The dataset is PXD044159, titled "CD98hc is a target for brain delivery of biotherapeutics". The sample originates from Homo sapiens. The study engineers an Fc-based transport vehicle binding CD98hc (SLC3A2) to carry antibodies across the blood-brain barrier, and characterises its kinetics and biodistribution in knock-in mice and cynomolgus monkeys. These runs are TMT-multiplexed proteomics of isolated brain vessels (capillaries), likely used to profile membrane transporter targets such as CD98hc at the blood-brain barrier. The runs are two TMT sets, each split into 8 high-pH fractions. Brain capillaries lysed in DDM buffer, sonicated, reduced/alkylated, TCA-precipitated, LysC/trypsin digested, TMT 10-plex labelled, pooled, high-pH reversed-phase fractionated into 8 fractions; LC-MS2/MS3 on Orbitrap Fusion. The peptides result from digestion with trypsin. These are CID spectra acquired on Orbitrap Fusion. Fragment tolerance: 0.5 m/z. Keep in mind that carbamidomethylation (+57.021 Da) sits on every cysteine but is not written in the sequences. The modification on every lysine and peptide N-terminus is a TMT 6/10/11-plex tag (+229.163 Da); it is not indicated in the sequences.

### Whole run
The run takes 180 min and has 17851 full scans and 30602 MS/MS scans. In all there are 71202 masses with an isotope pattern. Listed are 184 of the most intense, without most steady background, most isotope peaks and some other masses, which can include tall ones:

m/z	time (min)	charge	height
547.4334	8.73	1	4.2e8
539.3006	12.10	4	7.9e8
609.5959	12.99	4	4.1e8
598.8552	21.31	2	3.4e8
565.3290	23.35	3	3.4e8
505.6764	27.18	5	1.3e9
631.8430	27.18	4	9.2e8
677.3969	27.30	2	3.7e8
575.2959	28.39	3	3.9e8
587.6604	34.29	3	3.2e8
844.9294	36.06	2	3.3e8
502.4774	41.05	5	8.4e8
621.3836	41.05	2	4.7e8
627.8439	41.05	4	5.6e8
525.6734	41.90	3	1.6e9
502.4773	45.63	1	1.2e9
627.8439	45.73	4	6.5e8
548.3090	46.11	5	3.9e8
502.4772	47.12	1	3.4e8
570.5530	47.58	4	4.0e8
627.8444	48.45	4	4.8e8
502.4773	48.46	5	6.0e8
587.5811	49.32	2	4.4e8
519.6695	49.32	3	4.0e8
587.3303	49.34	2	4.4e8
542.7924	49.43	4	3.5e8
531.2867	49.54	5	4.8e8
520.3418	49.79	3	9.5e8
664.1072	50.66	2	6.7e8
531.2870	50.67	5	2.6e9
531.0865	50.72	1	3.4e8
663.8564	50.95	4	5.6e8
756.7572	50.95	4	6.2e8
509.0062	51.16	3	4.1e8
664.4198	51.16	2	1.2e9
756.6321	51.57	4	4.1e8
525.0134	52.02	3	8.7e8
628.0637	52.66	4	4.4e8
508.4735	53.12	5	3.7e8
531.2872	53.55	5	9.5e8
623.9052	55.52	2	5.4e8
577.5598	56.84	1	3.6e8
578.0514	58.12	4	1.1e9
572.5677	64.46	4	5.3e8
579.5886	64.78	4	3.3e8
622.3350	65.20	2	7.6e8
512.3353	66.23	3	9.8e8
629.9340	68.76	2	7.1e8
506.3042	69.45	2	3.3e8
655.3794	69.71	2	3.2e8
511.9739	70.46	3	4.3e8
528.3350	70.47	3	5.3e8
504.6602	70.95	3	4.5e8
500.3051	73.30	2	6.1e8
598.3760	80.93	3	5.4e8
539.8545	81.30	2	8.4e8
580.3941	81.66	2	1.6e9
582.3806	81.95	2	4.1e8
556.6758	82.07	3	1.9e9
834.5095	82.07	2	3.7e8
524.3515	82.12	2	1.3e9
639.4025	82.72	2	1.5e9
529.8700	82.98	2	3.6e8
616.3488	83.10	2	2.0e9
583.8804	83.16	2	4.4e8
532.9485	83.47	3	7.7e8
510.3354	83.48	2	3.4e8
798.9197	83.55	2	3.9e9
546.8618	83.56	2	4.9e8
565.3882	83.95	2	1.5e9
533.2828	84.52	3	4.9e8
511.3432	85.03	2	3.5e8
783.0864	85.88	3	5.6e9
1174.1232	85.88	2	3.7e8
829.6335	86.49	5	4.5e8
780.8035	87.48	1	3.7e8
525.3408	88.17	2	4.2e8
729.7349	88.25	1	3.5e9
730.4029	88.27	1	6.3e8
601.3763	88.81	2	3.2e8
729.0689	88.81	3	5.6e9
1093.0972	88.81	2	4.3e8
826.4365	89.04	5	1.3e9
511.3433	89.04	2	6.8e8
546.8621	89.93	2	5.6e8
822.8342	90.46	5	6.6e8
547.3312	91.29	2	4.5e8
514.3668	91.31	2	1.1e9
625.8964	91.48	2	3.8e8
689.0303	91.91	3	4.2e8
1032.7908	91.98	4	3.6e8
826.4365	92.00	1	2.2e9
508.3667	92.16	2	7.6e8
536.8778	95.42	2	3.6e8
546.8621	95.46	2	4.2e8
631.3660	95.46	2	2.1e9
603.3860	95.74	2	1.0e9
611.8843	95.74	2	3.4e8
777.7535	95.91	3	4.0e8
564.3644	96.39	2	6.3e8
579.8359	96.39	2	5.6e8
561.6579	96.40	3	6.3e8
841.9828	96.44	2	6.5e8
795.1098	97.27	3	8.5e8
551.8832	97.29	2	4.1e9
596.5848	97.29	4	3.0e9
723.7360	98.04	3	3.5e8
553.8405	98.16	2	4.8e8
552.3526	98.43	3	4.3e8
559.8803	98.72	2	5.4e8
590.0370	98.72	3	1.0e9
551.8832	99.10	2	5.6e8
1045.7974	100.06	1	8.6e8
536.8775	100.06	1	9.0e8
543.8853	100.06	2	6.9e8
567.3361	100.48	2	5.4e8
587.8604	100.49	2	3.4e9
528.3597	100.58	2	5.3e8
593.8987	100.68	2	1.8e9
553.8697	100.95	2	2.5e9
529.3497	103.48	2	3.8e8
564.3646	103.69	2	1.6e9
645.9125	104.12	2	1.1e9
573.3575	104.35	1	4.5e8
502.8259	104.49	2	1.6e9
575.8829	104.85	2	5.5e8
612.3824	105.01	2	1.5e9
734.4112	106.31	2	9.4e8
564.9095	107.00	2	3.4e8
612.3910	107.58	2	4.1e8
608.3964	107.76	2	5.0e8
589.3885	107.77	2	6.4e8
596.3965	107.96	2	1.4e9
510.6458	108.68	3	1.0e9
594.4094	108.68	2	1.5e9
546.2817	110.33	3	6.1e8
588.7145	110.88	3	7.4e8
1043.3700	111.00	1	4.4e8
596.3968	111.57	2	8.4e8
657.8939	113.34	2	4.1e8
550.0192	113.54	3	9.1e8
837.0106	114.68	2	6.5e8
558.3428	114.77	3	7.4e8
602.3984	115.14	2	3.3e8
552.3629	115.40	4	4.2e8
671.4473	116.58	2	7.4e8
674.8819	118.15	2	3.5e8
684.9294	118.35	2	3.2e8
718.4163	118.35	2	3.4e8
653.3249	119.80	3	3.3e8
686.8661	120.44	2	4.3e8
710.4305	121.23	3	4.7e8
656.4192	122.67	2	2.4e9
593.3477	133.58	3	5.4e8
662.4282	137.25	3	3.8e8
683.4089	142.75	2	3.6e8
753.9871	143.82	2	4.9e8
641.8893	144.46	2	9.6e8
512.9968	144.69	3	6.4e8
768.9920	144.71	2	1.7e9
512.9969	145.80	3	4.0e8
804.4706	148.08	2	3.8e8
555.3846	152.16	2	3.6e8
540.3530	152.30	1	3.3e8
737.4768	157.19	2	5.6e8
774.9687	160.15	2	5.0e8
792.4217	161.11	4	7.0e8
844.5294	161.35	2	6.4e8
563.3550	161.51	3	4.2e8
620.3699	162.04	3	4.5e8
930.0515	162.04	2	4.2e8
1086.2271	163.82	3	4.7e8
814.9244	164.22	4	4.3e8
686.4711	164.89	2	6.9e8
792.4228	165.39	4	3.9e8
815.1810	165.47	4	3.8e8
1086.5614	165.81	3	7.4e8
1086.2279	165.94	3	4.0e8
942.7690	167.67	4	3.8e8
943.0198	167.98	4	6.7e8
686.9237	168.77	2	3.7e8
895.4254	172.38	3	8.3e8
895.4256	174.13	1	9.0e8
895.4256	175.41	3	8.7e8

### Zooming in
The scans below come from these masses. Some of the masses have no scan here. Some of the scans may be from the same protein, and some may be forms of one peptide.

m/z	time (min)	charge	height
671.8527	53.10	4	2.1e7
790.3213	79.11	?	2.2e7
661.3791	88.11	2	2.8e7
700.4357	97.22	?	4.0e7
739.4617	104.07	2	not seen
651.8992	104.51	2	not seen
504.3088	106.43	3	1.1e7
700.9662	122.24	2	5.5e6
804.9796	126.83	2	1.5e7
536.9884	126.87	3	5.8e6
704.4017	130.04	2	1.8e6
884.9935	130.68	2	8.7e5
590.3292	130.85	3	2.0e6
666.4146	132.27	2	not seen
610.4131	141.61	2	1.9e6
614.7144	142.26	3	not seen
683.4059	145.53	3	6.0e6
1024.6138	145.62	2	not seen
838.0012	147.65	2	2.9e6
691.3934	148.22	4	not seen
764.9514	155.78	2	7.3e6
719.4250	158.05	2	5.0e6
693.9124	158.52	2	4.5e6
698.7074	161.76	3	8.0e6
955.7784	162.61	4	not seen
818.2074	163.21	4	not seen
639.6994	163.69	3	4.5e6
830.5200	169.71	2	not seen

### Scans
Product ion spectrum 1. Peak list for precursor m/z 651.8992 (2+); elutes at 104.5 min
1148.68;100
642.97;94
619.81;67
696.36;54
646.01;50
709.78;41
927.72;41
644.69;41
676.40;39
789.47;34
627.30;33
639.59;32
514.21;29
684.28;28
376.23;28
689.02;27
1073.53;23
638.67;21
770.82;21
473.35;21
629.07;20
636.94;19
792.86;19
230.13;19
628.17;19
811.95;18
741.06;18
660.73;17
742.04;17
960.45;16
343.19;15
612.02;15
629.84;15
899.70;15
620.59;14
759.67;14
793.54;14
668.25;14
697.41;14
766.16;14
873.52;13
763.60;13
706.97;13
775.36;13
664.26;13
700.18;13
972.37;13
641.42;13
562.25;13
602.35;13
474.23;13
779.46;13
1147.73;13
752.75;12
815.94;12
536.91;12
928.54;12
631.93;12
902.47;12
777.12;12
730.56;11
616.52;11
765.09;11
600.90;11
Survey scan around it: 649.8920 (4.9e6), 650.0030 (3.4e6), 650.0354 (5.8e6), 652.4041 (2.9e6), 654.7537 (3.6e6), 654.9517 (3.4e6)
Match: GNLLGGWK (prob. 0.99)
Protein: Cerebellin-3 (CBLN3, Q6UW01)
Assignments:
376.23 → y1
562.25 → y2
676.40 → y4
789.47 → y5
902.47 → y6
514.21 → b3
627.30 → b4
684.28 → b5
927.72 → b7
602.35 → y3-NH3
642.97 → parent-H2O++
928.54 → b7 13C

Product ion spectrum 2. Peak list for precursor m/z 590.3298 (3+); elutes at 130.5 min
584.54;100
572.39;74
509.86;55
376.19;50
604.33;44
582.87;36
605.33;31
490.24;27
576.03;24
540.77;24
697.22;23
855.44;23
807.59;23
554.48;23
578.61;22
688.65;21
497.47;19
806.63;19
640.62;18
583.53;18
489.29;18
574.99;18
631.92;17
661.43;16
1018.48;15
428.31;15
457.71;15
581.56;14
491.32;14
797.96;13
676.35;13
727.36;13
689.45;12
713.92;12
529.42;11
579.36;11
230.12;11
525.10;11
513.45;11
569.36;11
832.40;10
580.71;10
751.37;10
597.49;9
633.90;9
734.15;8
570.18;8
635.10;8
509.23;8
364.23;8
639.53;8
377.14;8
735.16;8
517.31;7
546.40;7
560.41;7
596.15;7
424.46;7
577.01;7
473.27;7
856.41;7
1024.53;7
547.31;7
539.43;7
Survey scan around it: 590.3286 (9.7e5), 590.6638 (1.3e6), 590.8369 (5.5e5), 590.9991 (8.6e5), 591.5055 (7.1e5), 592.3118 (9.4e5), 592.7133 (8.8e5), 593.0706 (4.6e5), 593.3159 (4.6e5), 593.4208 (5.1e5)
Match: WTPIQYFNNK (prob. 0.99)
Protein: Unconventional myosin-If (MYO1F, O00160)
Assignments:
376.19 → y1
490.24 → y2
604.33 → y3
751.37 → y4
457.71 → y5++
517.31 → b2
727.36 → b4
364.23 → b4++
855.44 → b5
428.31 → b5++
1018.48 → b6
509.86 → b6++
583.53 → b7++
640.62 → b8++
697.22 → b9++
473.27 → y2-NH3
489.29 → a2
584.54 → parent-H2O+++
377.14 → y1 13C
856.41 → b5 13C

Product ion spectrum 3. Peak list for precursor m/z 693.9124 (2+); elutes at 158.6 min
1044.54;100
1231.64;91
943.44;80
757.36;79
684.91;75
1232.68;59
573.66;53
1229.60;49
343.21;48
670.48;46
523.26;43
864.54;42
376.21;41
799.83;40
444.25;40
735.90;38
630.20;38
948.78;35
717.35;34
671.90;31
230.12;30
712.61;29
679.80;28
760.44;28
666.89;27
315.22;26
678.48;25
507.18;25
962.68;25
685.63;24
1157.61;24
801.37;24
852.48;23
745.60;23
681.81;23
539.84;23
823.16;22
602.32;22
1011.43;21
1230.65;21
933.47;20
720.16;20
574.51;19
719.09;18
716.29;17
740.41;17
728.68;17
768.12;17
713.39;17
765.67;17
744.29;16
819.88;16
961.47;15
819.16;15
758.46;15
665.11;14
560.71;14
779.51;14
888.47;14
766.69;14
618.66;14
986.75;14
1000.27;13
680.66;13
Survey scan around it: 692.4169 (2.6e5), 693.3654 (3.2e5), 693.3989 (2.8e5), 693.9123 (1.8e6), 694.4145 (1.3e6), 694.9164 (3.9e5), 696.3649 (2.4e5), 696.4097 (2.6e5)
Match: LTWSFFK (prob. 0.99)
Protein: Man(5)GlcNAc(2)-PP-dolichol translocation protein RFT1 (RFT1, Q96AA3)
Assignments:
376.21 → y1
523.26 → y2
670.48 → y3
757.36 → y4
943.44 → y5
1044.54 → y6
343.21 → b1
444.25 → b2
630.20 → b3
717.35 → b4
864.54 → b5
1011.43 → b6
315.22 → a1
602.32 → a3
684.91 → parent-H2O++
758.46 → y4 13C

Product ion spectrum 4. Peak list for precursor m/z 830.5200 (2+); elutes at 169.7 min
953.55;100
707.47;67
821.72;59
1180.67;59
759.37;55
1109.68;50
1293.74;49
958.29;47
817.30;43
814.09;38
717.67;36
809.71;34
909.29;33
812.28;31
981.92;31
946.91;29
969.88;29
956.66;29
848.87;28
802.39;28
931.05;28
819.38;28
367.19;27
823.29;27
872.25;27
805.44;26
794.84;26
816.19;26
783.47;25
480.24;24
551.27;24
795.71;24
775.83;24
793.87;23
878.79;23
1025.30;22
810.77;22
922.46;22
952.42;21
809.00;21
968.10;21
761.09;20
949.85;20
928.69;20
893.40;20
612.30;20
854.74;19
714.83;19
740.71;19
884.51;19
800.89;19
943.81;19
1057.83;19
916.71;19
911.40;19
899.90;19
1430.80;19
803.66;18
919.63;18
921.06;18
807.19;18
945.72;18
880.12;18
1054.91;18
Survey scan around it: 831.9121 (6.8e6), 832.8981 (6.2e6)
Match: HLAGVPLIGWVLR (prob. 0.90)
Protein: N-acylneuraminate cytidylyltransferase (CMAS, Q8NFW8)
Assignments:
953.55 → y8
1109.68 → y10
1180.67 → y11
1293.74 → y12
367.19 → b1
480.24 → b2
551.27 → b3
707.47 → b5
612.30 → y5-H2O
821.72 → parent-H2O++

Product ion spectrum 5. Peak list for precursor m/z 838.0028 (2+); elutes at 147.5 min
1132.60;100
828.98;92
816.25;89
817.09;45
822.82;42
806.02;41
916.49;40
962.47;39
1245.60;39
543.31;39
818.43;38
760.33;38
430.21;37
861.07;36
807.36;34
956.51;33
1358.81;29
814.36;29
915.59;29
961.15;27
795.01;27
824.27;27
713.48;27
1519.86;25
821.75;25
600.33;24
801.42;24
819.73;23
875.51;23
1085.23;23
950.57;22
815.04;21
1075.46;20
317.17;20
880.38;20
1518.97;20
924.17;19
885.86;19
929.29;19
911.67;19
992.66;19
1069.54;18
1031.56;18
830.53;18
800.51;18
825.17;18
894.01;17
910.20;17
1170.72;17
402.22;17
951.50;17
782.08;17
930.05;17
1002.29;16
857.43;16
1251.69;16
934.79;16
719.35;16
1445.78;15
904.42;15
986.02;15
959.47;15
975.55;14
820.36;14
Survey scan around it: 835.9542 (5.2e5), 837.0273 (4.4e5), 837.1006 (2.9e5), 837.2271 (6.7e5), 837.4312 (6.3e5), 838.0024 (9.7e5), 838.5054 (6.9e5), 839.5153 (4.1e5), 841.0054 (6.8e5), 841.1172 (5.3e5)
Match: SLIGLSGVLTVGSSR (prob. 0.99)
Protein: Stabilin-1 (STAB1, Q9NY15)
Assignments:
719.35 → y7
818.43 → y8
875.51 → y9
962.47 → y10
1075.46 → y11
1132.60 → y12
1245.60 → y13
1358.81 → y14
317.17 → b1
430.21 → b2
543.31 → b3
600.33 → b4
713.48 → b5
800.51 → b6
956.51 → b8
1069.54 → b9
1170.72 → b10
801.42 → y8-NH3
1251.69 → b11-H2O
402.22 → a2
857.43 → b7 or y9-H2O
828.98 → parent-H2O++

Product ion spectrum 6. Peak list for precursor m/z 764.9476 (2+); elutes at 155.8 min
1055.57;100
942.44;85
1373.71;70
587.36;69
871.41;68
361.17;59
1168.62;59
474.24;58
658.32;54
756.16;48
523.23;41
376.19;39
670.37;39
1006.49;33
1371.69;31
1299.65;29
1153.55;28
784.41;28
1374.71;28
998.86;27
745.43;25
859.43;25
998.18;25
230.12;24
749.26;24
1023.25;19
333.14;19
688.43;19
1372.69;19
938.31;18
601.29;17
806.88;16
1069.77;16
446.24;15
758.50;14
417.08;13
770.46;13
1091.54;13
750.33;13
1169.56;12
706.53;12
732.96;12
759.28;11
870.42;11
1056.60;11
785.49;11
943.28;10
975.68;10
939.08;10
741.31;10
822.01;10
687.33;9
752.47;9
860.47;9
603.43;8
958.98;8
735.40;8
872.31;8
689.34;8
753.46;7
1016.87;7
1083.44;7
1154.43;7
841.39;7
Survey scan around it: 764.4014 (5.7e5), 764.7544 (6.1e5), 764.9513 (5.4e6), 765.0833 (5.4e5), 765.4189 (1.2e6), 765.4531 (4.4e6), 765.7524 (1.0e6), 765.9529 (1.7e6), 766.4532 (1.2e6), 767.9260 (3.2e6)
Match: MILASNFFK (prob. 0.99)
Protein: Cytosolic 10-formyltetrahydrofolate dehydrogenase (ALDH1L1, O75891)
Assignments:
376.19 → y1
523.23 → y2
670.37 → y3
784.41 → y4
871.41 → y5
942.44 → y6
1055.57 → y7
1168.62 → y8
361.17 → b1
474.24 → b2
587.36 → b3
658.32 → b4
745.43 → b5
859.43 → b6
1006.49 → b7
1153.55 → b8
841.39 → b6-H2O
333.14 → a1
446.24 → a2
756.16 → parent-H2O++
785.49 → y4 13C
860.47 → b6 13C
872.31 → y5 13C
943.28 → y6 13C
1056.60 → y7 13C
1154.43 → b8 13C
1169.56 → y8 13C

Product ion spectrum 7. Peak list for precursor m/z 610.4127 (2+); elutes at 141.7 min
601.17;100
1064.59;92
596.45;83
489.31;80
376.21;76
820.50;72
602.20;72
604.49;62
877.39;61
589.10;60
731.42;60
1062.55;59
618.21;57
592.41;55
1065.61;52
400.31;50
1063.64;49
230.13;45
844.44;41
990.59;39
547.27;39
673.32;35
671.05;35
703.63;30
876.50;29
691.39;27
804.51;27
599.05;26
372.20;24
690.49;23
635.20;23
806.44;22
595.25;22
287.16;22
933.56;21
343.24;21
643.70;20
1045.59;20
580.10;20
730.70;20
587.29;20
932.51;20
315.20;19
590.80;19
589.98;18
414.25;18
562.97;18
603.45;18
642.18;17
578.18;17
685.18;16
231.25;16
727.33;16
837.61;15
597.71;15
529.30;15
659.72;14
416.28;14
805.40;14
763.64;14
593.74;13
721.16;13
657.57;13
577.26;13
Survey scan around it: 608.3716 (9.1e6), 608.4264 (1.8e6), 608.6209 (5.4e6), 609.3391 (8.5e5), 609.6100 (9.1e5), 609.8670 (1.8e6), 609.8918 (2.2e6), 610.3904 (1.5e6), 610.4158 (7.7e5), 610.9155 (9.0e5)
Match: GIFAIIK (prob. 0.85)
Assignments:
376.21 → y1
489.31 → y2
673.32 → y4
820.50 → y5
933.56 → y6
287.16 → b1
400.31 → b2
547.27 → b3
618.21 → b4
731.42 → b5
844.44 → b6
529.30 → b3-H2O
372.20 → a2
601.17 → parent-H2O++

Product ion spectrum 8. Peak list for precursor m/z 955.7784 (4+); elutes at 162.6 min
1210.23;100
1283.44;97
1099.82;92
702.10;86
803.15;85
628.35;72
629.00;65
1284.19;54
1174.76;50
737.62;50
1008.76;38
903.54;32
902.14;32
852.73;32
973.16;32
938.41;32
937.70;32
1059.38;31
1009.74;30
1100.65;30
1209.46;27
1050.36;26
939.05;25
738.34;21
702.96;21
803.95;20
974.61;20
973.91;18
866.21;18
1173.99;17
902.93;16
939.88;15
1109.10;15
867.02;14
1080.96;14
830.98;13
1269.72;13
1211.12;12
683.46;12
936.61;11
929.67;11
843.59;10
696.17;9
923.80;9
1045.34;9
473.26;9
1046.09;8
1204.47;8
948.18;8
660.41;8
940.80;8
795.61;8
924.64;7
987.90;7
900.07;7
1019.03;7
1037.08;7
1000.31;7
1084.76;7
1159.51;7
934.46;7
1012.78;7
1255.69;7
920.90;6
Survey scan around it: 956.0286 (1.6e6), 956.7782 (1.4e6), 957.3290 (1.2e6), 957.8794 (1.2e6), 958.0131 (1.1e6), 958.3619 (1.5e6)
Match: AAQHQANQAAVAAQAAAAAATVMAFPPGALHPLPK (prob. 0.99)
Protein: Muscleblind-like protein 2 (MBNL2, Q5VZF2)
Assignments:
473.26 → y2
683.46 → y4
1255.69 → y10
628.35 → y10++
702.10 → y11++
737.62 → y12++
803.15 → y13++
852.73 → y14++
973.91 → y17++
1045.34 → y19++
1080.96 → y20++
660.41 → b11++
696.17 → b12++
795.61 → b14++
830.98 → b15++
902.14 → b17++
937.70 → b18++
973.16 → b19++
1008.76 → b20++
1059.38 → b21++
1209.46 → b24++
1283.44 → b25++
1099.82 → b22-H2O++
1173.99 → b23++ or y34+++

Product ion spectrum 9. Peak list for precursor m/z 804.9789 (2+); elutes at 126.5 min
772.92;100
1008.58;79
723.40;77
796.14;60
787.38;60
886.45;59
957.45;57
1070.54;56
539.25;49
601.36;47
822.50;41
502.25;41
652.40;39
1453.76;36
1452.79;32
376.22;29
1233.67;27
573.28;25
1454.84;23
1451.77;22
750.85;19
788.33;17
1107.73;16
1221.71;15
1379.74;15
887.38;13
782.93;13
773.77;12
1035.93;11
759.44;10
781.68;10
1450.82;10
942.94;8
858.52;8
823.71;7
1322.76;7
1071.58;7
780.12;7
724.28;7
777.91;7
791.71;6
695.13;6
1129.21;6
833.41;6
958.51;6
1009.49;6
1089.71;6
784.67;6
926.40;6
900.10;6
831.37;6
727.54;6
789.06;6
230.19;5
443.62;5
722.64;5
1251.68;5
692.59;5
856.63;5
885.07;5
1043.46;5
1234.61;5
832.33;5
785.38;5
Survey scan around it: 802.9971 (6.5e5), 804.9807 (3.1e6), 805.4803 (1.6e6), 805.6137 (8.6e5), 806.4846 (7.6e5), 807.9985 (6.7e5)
Match: GTNVWVALYK (prob. 0.99)
Protein: Collagen alpha-2(VIII) chain (COL8A2, P25067)
Assignments:
376.22 → y1
539.25 → y2
652.40 → y3
723.40 → y4
822.50 → y5
1008.58 → y6
1107.73 → y7
1221.71 → y8
1322.76 → y9
502.25 → b3
601.36 → b4
787.38 → b5
886.45 → b6
957.45 → b7
1070.54 → b8
1233.67 → b9
1089.71 → y7-H2O
573.28 → a4
759.44 → a5
858.52 → a6
796.14 → parent-H2O++
724.28 → y4 13C
788.33 → b5 13C
887.38 → b6 13C
958.51 → b7 13C
1009.49 → y6 13C
1071.58 → b8 13C
1234.61 → b9 13C

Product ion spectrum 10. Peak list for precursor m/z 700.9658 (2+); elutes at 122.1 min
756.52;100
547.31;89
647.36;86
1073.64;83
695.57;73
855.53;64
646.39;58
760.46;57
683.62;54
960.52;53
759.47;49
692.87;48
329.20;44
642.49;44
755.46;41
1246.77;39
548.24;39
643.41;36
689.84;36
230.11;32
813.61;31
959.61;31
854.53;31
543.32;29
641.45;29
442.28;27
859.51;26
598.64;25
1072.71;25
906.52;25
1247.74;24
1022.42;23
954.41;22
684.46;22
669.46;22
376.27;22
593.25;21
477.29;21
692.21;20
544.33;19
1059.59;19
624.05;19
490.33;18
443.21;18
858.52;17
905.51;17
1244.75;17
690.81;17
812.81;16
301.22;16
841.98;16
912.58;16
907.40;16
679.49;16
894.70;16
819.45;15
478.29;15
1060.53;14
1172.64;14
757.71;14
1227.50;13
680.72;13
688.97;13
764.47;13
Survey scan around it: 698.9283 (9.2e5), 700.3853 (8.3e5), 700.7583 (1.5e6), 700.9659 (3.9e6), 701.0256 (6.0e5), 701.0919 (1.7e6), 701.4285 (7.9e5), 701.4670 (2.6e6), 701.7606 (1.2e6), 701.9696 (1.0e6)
Match: VITVLVGNK (prob. 0.99)
Protein: Ras-related protein Rab-30 (RAB30, Q15771)
Assignments:
376.27 → y1
490.33 → y2
547.31 → y3
646.39 → y4
759.47 → y5
858.52 → y6
959.61 → y7
1072.71 → y8
329.20 → b1
442.28 → b2
543.32 → b3
642.49 → b4
755.46 → b5
854.53 → b6
301.22 → a1
692.21 → parent-H2O++
548.24 → y3 13C

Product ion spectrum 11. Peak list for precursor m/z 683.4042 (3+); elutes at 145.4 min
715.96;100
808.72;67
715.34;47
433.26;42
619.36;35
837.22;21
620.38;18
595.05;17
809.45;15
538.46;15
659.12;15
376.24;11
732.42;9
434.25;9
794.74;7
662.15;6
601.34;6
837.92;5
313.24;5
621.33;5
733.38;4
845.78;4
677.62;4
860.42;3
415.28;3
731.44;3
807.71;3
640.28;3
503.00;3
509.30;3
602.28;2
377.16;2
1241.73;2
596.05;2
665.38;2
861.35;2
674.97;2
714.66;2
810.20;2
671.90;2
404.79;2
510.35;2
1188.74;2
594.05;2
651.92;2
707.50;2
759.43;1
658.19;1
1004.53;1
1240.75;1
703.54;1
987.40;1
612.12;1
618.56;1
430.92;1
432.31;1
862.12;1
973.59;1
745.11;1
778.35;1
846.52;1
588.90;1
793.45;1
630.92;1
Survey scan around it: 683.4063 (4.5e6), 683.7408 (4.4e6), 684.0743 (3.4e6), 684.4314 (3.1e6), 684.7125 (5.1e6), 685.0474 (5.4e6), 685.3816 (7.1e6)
Match: QAPNPAPVALQLWGK (prob. 0.99)
Protein: SH3 domain-binding protein 4 (SH3BP4, Q9P0V3)
Assignments:
376.24 → y1
433.26 → y2
619.36 → y3
732.42 → y4
860.42 → y5
1240.75 → y9
640.28 → b4
1004.53 → b8
503.00 → b8++
538.46 → b9++
595.05 → b10++
659.12 → b11++
715.34 → b12++
808.72 → b13++
837.22 → b14++
415.28 → y2-H2O
601.34 → y3-H2O
509.30 → b3-NH3
677.62 → parent-H2O+++
377.16 → y1 13C
434.25 → y2 13C
620.38 → y3 13C
733.38 → y4 13C
861.35 → y5 13C

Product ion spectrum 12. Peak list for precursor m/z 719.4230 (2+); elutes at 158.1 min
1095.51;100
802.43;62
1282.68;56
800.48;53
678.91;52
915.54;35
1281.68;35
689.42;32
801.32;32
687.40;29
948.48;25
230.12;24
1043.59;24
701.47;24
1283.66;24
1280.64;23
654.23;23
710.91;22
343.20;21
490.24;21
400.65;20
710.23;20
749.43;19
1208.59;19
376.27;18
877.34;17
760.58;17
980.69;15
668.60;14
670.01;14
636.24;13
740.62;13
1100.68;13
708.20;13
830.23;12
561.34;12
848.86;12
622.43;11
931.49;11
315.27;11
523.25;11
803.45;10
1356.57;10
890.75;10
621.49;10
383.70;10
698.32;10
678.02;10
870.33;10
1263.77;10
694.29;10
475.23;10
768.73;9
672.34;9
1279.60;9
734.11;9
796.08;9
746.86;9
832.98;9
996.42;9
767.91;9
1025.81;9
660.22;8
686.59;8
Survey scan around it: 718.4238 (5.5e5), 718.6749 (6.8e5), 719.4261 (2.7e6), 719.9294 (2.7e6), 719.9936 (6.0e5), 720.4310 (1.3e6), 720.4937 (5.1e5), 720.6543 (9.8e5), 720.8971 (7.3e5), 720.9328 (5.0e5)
Match: LFAQLLQGYR (prob. 0.99)
Protein: Myotubularin-related protein 5 (SBF1, O95248)
Assignments:
523.25 → y4
636.24 → y5
749.43 → y6
877.34 → y7
948.48 → y8
1095.51 → y9
343.20 → b1
490.24 → b2
561.34 → b3
689.42 → b4
802.43 → b5
915.54 → b6
1043.59 → b7
1100.68 → b8
1263.77 → b9
931.49 → y8-NH3
672.34 → b4-NH3
315.27 → a1
710.23 → parent-H2O++
803.45 → b5 13C

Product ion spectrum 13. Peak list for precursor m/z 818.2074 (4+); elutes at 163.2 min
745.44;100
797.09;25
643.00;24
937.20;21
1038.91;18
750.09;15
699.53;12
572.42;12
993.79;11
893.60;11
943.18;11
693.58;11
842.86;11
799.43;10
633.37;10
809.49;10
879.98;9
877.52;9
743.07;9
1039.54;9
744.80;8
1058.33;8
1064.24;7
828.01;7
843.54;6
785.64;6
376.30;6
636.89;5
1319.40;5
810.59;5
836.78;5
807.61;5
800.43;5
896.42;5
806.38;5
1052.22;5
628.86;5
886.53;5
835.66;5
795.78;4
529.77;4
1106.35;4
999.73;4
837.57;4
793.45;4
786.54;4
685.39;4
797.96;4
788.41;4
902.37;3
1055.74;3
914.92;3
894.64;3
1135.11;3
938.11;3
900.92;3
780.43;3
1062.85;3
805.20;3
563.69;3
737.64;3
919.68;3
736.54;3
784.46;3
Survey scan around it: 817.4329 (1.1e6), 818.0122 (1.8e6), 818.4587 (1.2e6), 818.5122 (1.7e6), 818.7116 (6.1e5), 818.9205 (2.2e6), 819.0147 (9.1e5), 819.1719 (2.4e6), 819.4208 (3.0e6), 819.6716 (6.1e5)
Match: ARPSLCSGPELSTSVLLEQILRPCK (prob. 0.99)
Protein: SH3 domain-binding protein 4 (SH3BP4, Q9P0V3)
Assignments:
376.30 → y1
633.37 → y3
572.42 → y7++
693.58 → y9++
750.09 → y10++
799.43 → y11++
842.86 → y12++
893.60 → y13++
937.20 → y14++
993.79 → y15++
1135.11 → y18++
643.00 → b10++
699.53 → b11++
743.07 → b12++
793.45 → b13++
943.18 → b16++
999.73 → b17++
1064.24 → b18++
1319.40 → b22++
879.98 → b22+++
736.54 → b5-H2O
896.42 → b6-H2O
877.52 → b15-H2O++ or y21+++

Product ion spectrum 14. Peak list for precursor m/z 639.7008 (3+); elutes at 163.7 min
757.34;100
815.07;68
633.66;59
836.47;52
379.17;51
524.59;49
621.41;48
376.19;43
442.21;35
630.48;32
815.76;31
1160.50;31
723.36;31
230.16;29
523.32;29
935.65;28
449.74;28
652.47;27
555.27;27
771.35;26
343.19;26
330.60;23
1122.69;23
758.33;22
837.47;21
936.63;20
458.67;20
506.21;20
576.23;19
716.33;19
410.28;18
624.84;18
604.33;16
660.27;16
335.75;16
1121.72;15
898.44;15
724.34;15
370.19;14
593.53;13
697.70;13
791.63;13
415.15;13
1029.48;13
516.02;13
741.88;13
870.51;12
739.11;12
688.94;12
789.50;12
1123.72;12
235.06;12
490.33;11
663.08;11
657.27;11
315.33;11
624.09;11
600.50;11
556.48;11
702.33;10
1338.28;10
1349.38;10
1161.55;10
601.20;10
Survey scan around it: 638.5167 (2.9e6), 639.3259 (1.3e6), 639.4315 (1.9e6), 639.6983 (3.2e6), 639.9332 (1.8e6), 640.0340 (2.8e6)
Match: VGGCLLSLMPHFK (prob. 0.99)
Protein: Rho guanine nucleotide exchange factor 6 (ARHGEF6, Q15052)
Assignments:
376.19 → y1
523.32 → y2
660.27 → y3
330.60 → y3++
757.34 → y4
379.17 → y4++
601.20 → y8++
716.33 → b5
458.67 → b7++
1029.48 → b8
1160.50 → b9
697.70 → b11++
771.35 → b12++
898.44 → b7-H2O
449.74 → b7-H2O++
688.94 → b11-H2O++
415.15 → b6++ or a3
506.21 → y2-NH3 or b8-H2O++
633.66 → parent-H2O+++
758.33 → y4 13C
1161.55 → b9 13C

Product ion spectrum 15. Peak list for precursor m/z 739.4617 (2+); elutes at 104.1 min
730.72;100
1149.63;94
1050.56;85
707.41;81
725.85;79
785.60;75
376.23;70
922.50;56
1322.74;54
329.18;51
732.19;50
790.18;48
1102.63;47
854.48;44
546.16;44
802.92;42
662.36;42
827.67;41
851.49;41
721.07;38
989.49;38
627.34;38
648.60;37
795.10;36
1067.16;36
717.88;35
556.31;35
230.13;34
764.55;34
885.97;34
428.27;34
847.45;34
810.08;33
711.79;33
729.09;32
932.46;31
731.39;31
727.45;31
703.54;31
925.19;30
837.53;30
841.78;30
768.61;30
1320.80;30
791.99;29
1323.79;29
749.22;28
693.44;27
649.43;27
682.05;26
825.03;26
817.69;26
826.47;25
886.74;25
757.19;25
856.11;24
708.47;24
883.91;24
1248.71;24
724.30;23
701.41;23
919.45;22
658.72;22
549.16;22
Match: VVQASAFGIK (prob. 0.99)
Protein: Vascular endothelial growth factor receptor 1 (FLT1, P17948)
Assignments:
376.23 → y1
693.44 → y4
764.55 → y5
851.49 → y6
922.50 → y7
1050.56 → y8
1149.63 → y9
329.18 → b1
428.27 → b2
556.31 → b3
627.34 → b4
932.46 → b7
989.49 → b8
1102.63 → b9
730.72 → parent-H2O++

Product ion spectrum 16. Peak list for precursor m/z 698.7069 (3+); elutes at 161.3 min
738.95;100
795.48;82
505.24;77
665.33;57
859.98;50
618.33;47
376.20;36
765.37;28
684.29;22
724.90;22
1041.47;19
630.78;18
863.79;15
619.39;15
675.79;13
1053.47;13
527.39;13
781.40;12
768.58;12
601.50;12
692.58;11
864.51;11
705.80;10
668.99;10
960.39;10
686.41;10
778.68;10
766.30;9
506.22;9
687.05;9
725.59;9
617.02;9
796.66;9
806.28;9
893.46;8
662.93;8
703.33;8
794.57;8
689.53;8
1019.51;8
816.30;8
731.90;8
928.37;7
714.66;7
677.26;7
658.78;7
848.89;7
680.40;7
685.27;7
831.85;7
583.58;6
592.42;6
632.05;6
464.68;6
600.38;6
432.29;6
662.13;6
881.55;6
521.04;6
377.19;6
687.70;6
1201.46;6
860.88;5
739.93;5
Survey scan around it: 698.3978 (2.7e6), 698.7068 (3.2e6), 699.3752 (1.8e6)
Match: HMWPFICQFIEK (prob. 0.99)
Protein: Extended synaptotagmin-2 (ESYT2, A0FGR8)
Assignments:
376.20 → y1
505.24 → y2
618.33 → y3
765.37 → y4
893.46 → y5
1053.47 → y6
527.39 → y6++
705.80 → y9++
864.51 → y11++
684.29 → b3
781.40 → b4
928.37 → b5
464.68 → b5++
1041.47 → b6
1201.46 → b7
601.50 → b7++
665.33 → b8++
738.95 → b9++
795.48 → b10++
859.98 → b11++
600.38 → y3-H2O
592.42 → b7-H2O++
377.19 → y1 13C
506.22 → y2 13C
619.39 → y3 13C
685.27 → b3 13C
766.30 → y4 13C

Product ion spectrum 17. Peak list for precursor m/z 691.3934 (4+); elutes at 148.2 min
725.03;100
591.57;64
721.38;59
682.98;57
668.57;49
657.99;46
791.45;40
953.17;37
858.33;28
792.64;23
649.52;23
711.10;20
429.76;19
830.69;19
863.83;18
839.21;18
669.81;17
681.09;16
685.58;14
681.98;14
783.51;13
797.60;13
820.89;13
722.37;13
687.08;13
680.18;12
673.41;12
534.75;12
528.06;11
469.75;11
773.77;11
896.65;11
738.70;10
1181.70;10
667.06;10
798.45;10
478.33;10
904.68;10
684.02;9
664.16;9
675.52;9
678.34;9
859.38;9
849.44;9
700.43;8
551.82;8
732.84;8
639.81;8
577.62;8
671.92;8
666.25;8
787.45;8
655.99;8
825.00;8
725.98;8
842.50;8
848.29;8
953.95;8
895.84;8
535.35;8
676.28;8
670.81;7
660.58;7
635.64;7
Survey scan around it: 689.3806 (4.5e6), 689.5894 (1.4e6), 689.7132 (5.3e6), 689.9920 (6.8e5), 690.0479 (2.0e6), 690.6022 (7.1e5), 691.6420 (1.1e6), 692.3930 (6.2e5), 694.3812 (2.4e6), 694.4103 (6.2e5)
Match: YRIPVPILPGLPMNNHGNYIVR (prob. 0.99)
Protein: Electron transfer flavoprotein-ubiquinone oxidoreductase, mitochondrial (ETFDH, Q16134)
Assignments:
664.16 → y5
721.38 → y6
657.99 → y11++
791.45 → y14++
528.06 → y14+++
848.29 → y15++
904.68 → y16++
635.64 → y17+++
478.33 → b6++
534.75 → b7++
1181.70 → b8
591.57 → b8++
639.81 → b9++
725.03 → b11++
773.77 → b12++
839.21 → b13++
429.76 → b5++ or y7++
668.57 → b10++ or y18+++
858.33 → y7 or b5
953.17 → b15++ or y17++
687.08 → parent-H2O++++
722.37 → y6 13C

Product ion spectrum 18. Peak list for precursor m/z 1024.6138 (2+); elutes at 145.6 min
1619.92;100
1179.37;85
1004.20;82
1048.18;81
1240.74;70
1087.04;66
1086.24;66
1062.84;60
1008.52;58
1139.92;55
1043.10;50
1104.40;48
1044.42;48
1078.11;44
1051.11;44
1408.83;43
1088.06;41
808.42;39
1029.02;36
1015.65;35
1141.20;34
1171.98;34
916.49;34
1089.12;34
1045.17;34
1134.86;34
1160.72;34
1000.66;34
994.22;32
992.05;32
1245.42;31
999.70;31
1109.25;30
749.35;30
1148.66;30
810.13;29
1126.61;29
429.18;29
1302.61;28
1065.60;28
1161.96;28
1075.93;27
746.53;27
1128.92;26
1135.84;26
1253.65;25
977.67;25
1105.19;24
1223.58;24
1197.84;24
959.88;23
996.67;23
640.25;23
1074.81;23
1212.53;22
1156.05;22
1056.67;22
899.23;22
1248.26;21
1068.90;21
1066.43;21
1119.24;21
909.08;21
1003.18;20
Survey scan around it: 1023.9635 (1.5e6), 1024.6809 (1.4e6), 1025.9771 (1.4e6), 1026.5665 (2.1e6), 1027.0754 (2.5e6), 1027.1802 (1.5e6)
Match: QAPNPAPVALQLWGK (prob. 0.85)
Protein: SH3 domain-binding protein 4 (SH3BP4, Q9P0V3)
Assignments:
1044.42 → y7
1240.74 → y9
1408.83 → y11
1619.92 → y13
429.18 → b2
640.25 → b4
808.42 → b6
1126.61 → y8-NH3
1015.65 → parent-H2O++

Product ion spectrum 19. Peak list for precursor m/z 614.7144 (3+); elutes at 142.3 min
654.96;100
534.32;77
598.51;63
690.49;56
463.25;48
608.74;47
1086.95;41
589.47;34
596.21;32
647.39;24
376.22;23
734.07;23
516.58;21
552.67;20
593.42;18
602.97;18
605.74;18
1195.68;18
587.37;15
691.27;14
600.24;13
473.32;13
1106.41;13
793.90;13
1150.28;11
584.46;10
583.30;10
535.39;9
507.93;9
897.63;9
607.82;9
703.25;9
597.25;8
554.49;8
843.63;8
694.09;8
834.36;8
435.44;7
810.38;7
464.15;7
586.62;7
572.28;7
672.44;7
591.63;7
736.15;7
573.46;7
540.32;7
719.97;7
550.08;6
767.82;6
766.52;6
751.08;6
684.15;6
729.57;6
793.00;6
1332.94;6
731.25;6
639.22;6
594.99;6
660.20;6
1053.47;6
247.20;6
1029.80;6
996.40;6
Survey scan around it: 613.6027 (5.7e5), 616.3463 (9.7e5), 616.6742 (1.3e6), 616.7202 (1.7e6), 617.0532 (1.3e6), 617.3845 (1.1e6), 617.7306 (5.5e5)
Match: RLSFLVSYIASK (prob. 0.99)
Protein: Glutamine--tRNA ligase (QARS1, P47897)
Assignments:
376.22 → y1
463.25 → y2
534.32 → y3
647.39 → y4
810.38 → y5
897.63 → y6
672.44 → y10++
473.32 → b6++
516.58 → b7++
1195.68 → b8
598.51 → b8++
654.96 → b9++
690.49 → b10++
734.07 → b11++
719.97 → y11-H2O++
507.93 → b7-H2O++
589.47 → b8-H2O++
608.74 → parent-H2O+++
464.15 → y2 13C
535.39 → y3 13C

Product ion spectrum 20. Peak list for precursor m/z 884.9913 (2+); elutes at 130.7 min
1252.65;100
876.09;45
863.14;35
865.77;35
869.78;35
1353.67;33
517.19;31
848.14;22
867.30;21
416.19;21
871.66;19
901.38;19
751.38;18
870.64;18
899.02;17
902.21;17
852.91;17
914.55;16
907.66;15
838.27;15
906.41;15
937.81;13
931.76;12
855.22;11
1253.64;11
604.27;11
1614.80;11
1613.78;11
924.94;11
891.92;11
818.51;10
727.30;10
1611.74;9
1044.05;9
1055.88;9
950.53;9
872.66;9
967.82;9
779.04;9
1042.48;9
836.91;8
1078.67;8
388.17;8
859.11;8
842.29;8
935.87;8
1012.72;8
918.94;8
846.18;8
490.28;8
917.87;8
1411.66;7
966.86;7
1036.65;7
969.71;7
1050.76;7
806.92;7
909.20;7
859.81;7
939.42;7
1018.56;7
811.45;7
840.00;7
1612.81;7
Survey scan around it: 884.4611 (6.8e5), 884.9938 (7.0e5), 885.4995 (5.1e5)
The same neutral mass as scan 2, at another charge and at about the same time. Shared peaks include scan 2's b2, b4, b6, y2, y3 and y4.
Match: WTPIQYFNNK (prob. 0.99)
Protein: Unconventional myosin-If (MYO1F, O00160)
Assignments:
490.28 → y2
604.27 → y3
751.38 → y4
914.55 → y5
1042.48 → y6
1252.65 → y8
1353.67 → y9
416.19 → b1
517.19 → b2
727.30 → b4
1018.56 → b6
388.17 → a1
876.09 → parent-H2O++
1253.64 → y8 13C

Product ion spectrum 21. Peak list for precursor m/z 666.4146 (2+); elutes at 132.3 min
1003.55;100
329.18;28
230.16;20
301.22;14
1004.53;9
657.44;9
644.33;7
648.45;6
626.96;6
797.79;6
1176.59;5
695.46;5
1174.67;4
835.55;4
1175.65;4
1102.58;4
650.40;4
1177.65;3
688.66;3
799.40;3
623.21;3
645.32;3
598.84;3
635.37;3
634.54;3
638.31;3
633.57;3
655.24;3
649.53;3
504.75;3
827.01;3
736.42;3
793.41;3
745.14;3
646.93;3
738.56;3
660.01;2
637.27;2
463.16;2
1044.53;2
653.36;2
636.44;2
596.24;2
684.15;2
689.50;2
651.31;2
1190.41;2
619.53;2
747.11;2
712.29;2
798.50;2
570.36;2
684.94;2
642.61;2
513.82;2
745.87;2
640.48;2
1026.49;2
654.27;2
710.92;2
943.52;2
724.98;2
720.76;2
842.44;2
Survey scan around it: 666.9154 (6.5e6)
Match: VPAVVFTTLR (prob. 0.99)
Protein: C-C motif chemokine 19 (CCL19, Q99731)
Assignments:
637.27 → y5
736.42 → y6
835.55 → y7
1003.55 → y9
329.18 → b1
596.24 → b4
695.46 → b5
842.44 → b6
943.52 → b7
1044.53 → b8
301.22 → a1
657.44 → parent-H2O++
1004.53 → y9 13C

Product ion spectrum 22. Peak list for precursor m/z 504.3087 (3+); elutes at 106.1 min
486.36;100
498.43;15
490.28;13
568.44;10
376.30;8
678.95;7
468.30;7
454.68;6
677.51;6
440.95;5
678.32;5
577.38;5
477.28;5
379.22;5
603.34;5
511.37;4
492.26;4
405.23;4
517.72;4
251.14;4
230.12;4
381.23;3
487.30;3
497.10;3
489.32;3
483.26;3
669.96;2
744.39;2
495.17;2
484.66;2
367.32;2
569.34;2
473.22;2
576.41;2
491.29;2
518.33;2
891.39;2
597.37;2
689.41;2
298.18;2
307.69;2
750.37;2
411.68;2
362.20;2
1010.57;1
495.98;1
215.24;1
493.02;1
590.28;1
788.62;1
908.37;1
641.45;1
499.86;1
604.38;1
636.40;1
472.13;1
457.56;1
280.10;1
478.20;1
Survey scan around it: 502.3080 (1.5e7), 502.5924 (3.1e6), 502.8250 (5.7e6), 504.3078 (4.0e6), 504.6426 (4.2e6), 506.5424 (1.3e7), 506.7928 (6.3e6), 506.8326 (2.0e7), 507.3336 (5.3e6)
Match: RDLFFLNK (prob. 0.99)
Protein: Vascular endothelial growth factor receptor 1 (FLT1, P17948)
Assignments:
376.30 → y1
490.28 → y2
603.34 → y3
251.14 → b2++
381.23 → b4++
454.68 → b5++
511.37 → b6++
568.44 → b7++
483.26 → b2-H2O
744.39 → b4-NH3
498.43 → parent-H2O+++
491.29 → y2 13C
604.38 → y3 13C

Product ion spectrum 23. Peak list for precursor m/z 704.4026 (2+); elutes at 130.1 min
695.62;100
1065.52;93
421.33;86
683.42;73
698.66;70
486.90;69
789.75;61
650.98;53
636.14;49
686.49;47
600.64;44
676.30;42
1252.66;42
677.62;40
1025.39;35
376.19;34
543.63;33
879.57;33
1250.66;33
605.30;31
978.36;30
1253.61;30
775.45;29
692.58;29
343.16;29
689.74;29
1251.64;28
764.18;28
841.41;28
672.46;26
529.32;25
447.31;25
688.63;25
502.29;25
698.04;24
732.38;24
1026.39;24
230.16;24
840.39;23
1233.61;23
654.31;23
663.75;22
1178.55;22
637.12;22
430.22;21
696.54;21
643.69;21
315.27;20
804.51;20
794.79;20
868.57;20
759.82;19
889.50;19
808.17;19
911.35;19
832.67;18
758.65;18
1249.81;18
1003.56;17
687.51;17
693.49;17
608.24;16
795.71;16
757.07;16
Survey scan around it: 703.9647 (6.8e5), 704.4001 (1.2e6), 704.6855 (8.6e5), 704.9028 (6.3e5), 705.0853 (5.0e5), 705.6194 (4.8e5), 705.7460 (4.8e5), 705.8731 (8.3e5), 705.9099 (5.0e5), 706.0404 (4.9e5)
Match: LSVFVNNMVR (prob. 0.99)
Protein: Cathepsin F (CTSF, Q9UBX1)
Assignments:
732.38 → y6
879.57 → y7
978.36 → y8
1065.52 → y9
343.16 → b1
430.22 → b2
529.32 → b3
676.30 → b4
775.45 → b5
889.50 → b6
1003.56 → b7
1233.61 → b9
315.27 → a1
695.62 → parent-H2O++

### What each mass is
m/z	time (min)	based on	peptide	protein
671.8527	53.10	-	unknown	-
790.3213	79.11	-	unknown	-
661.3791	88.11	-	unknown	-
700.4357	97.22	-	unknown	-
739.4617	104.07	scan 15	VVQASAFGIK	FLT1
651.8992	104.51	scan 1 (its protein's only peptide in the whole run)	GNLLGGWK	CBLN3 (rests on one peptide)
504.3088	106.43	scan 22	RDLFFLNK	FLT1
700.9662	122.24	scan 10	VITVLVGNK	RAB30
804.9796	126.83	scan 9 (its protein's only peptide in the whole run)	GTNVWVALYK	COL8A2 (rests on one peptide)
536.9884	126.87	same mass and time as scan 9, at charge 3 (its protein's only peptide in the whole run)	GTNVWVALYK	COL8A2 (rests on one peptide)
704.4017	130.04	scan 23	LSVFVNNMVR	CTSF
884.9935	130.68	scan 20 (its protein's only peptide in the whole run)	WTPIQYFNNK	MYO1F (rests on one peptide)
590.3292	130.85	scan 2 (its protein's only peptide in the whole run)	WTPIQYFNNK	MYO1F (rests on one peptide)
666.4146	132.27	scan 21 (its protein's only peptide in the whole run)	VPAVVFTTLR	CCL19 (rests on one peptide)
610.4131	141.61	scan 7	GIFAIIK	-
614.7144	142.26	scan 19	RLSFLVSYIASK	QARS1
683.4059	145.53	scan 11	QAPNPAPVALQLWGK	SH3BP4
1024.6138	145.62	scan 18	QAPNPAPVALQLWGK	SH3BP4
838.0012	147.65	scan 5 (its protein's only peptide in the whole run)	SLIGLSGVLTVGSSR	STAB1 (rests on one peptide)
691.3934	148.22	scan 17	YRIPVPILPGLPMNNHGNYIVR	ETFDH
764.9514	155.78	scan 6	MILASNFFK	ALDH1L1
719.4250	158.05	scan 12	LFAQLLQGYR	SBF1
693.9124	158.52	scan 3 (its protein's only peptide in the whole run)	LTWSFFK	RFT1 (rests on one peptide)
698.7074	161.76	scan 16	HMWPFICQFIEK	ESYT2
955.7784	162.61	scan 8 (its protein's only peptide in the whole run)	AAQHQANQAAVAAQAAAAAATVMAFPPGALHPLPK	MBNL2 (rests on one peptide)
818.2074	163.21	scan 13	ARPSLCSGPELSTSVLLEQILRPCK	SH3BP4
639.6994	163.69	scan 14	VGGCLLSLMPHFK	ARHGEF6
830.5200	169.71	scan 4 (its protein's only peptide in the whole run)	HLAGVPLIGWVLR	CMAS (rests on one peptide)

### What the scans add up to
- Scans 11, 13 and 18: 2 peptides of SH3 domain-binding protein 4 (SH3BP4, Q9P0V3). These scans cover residues 512-526 and 725-749 of its 963 residues.
- Scans 15 and 22: 2 peptides of Vascular endothelial growth factor receptor 1 (FLT1, P17948). These scans cover residues 841-850 and 925-932 of its 1338 residues.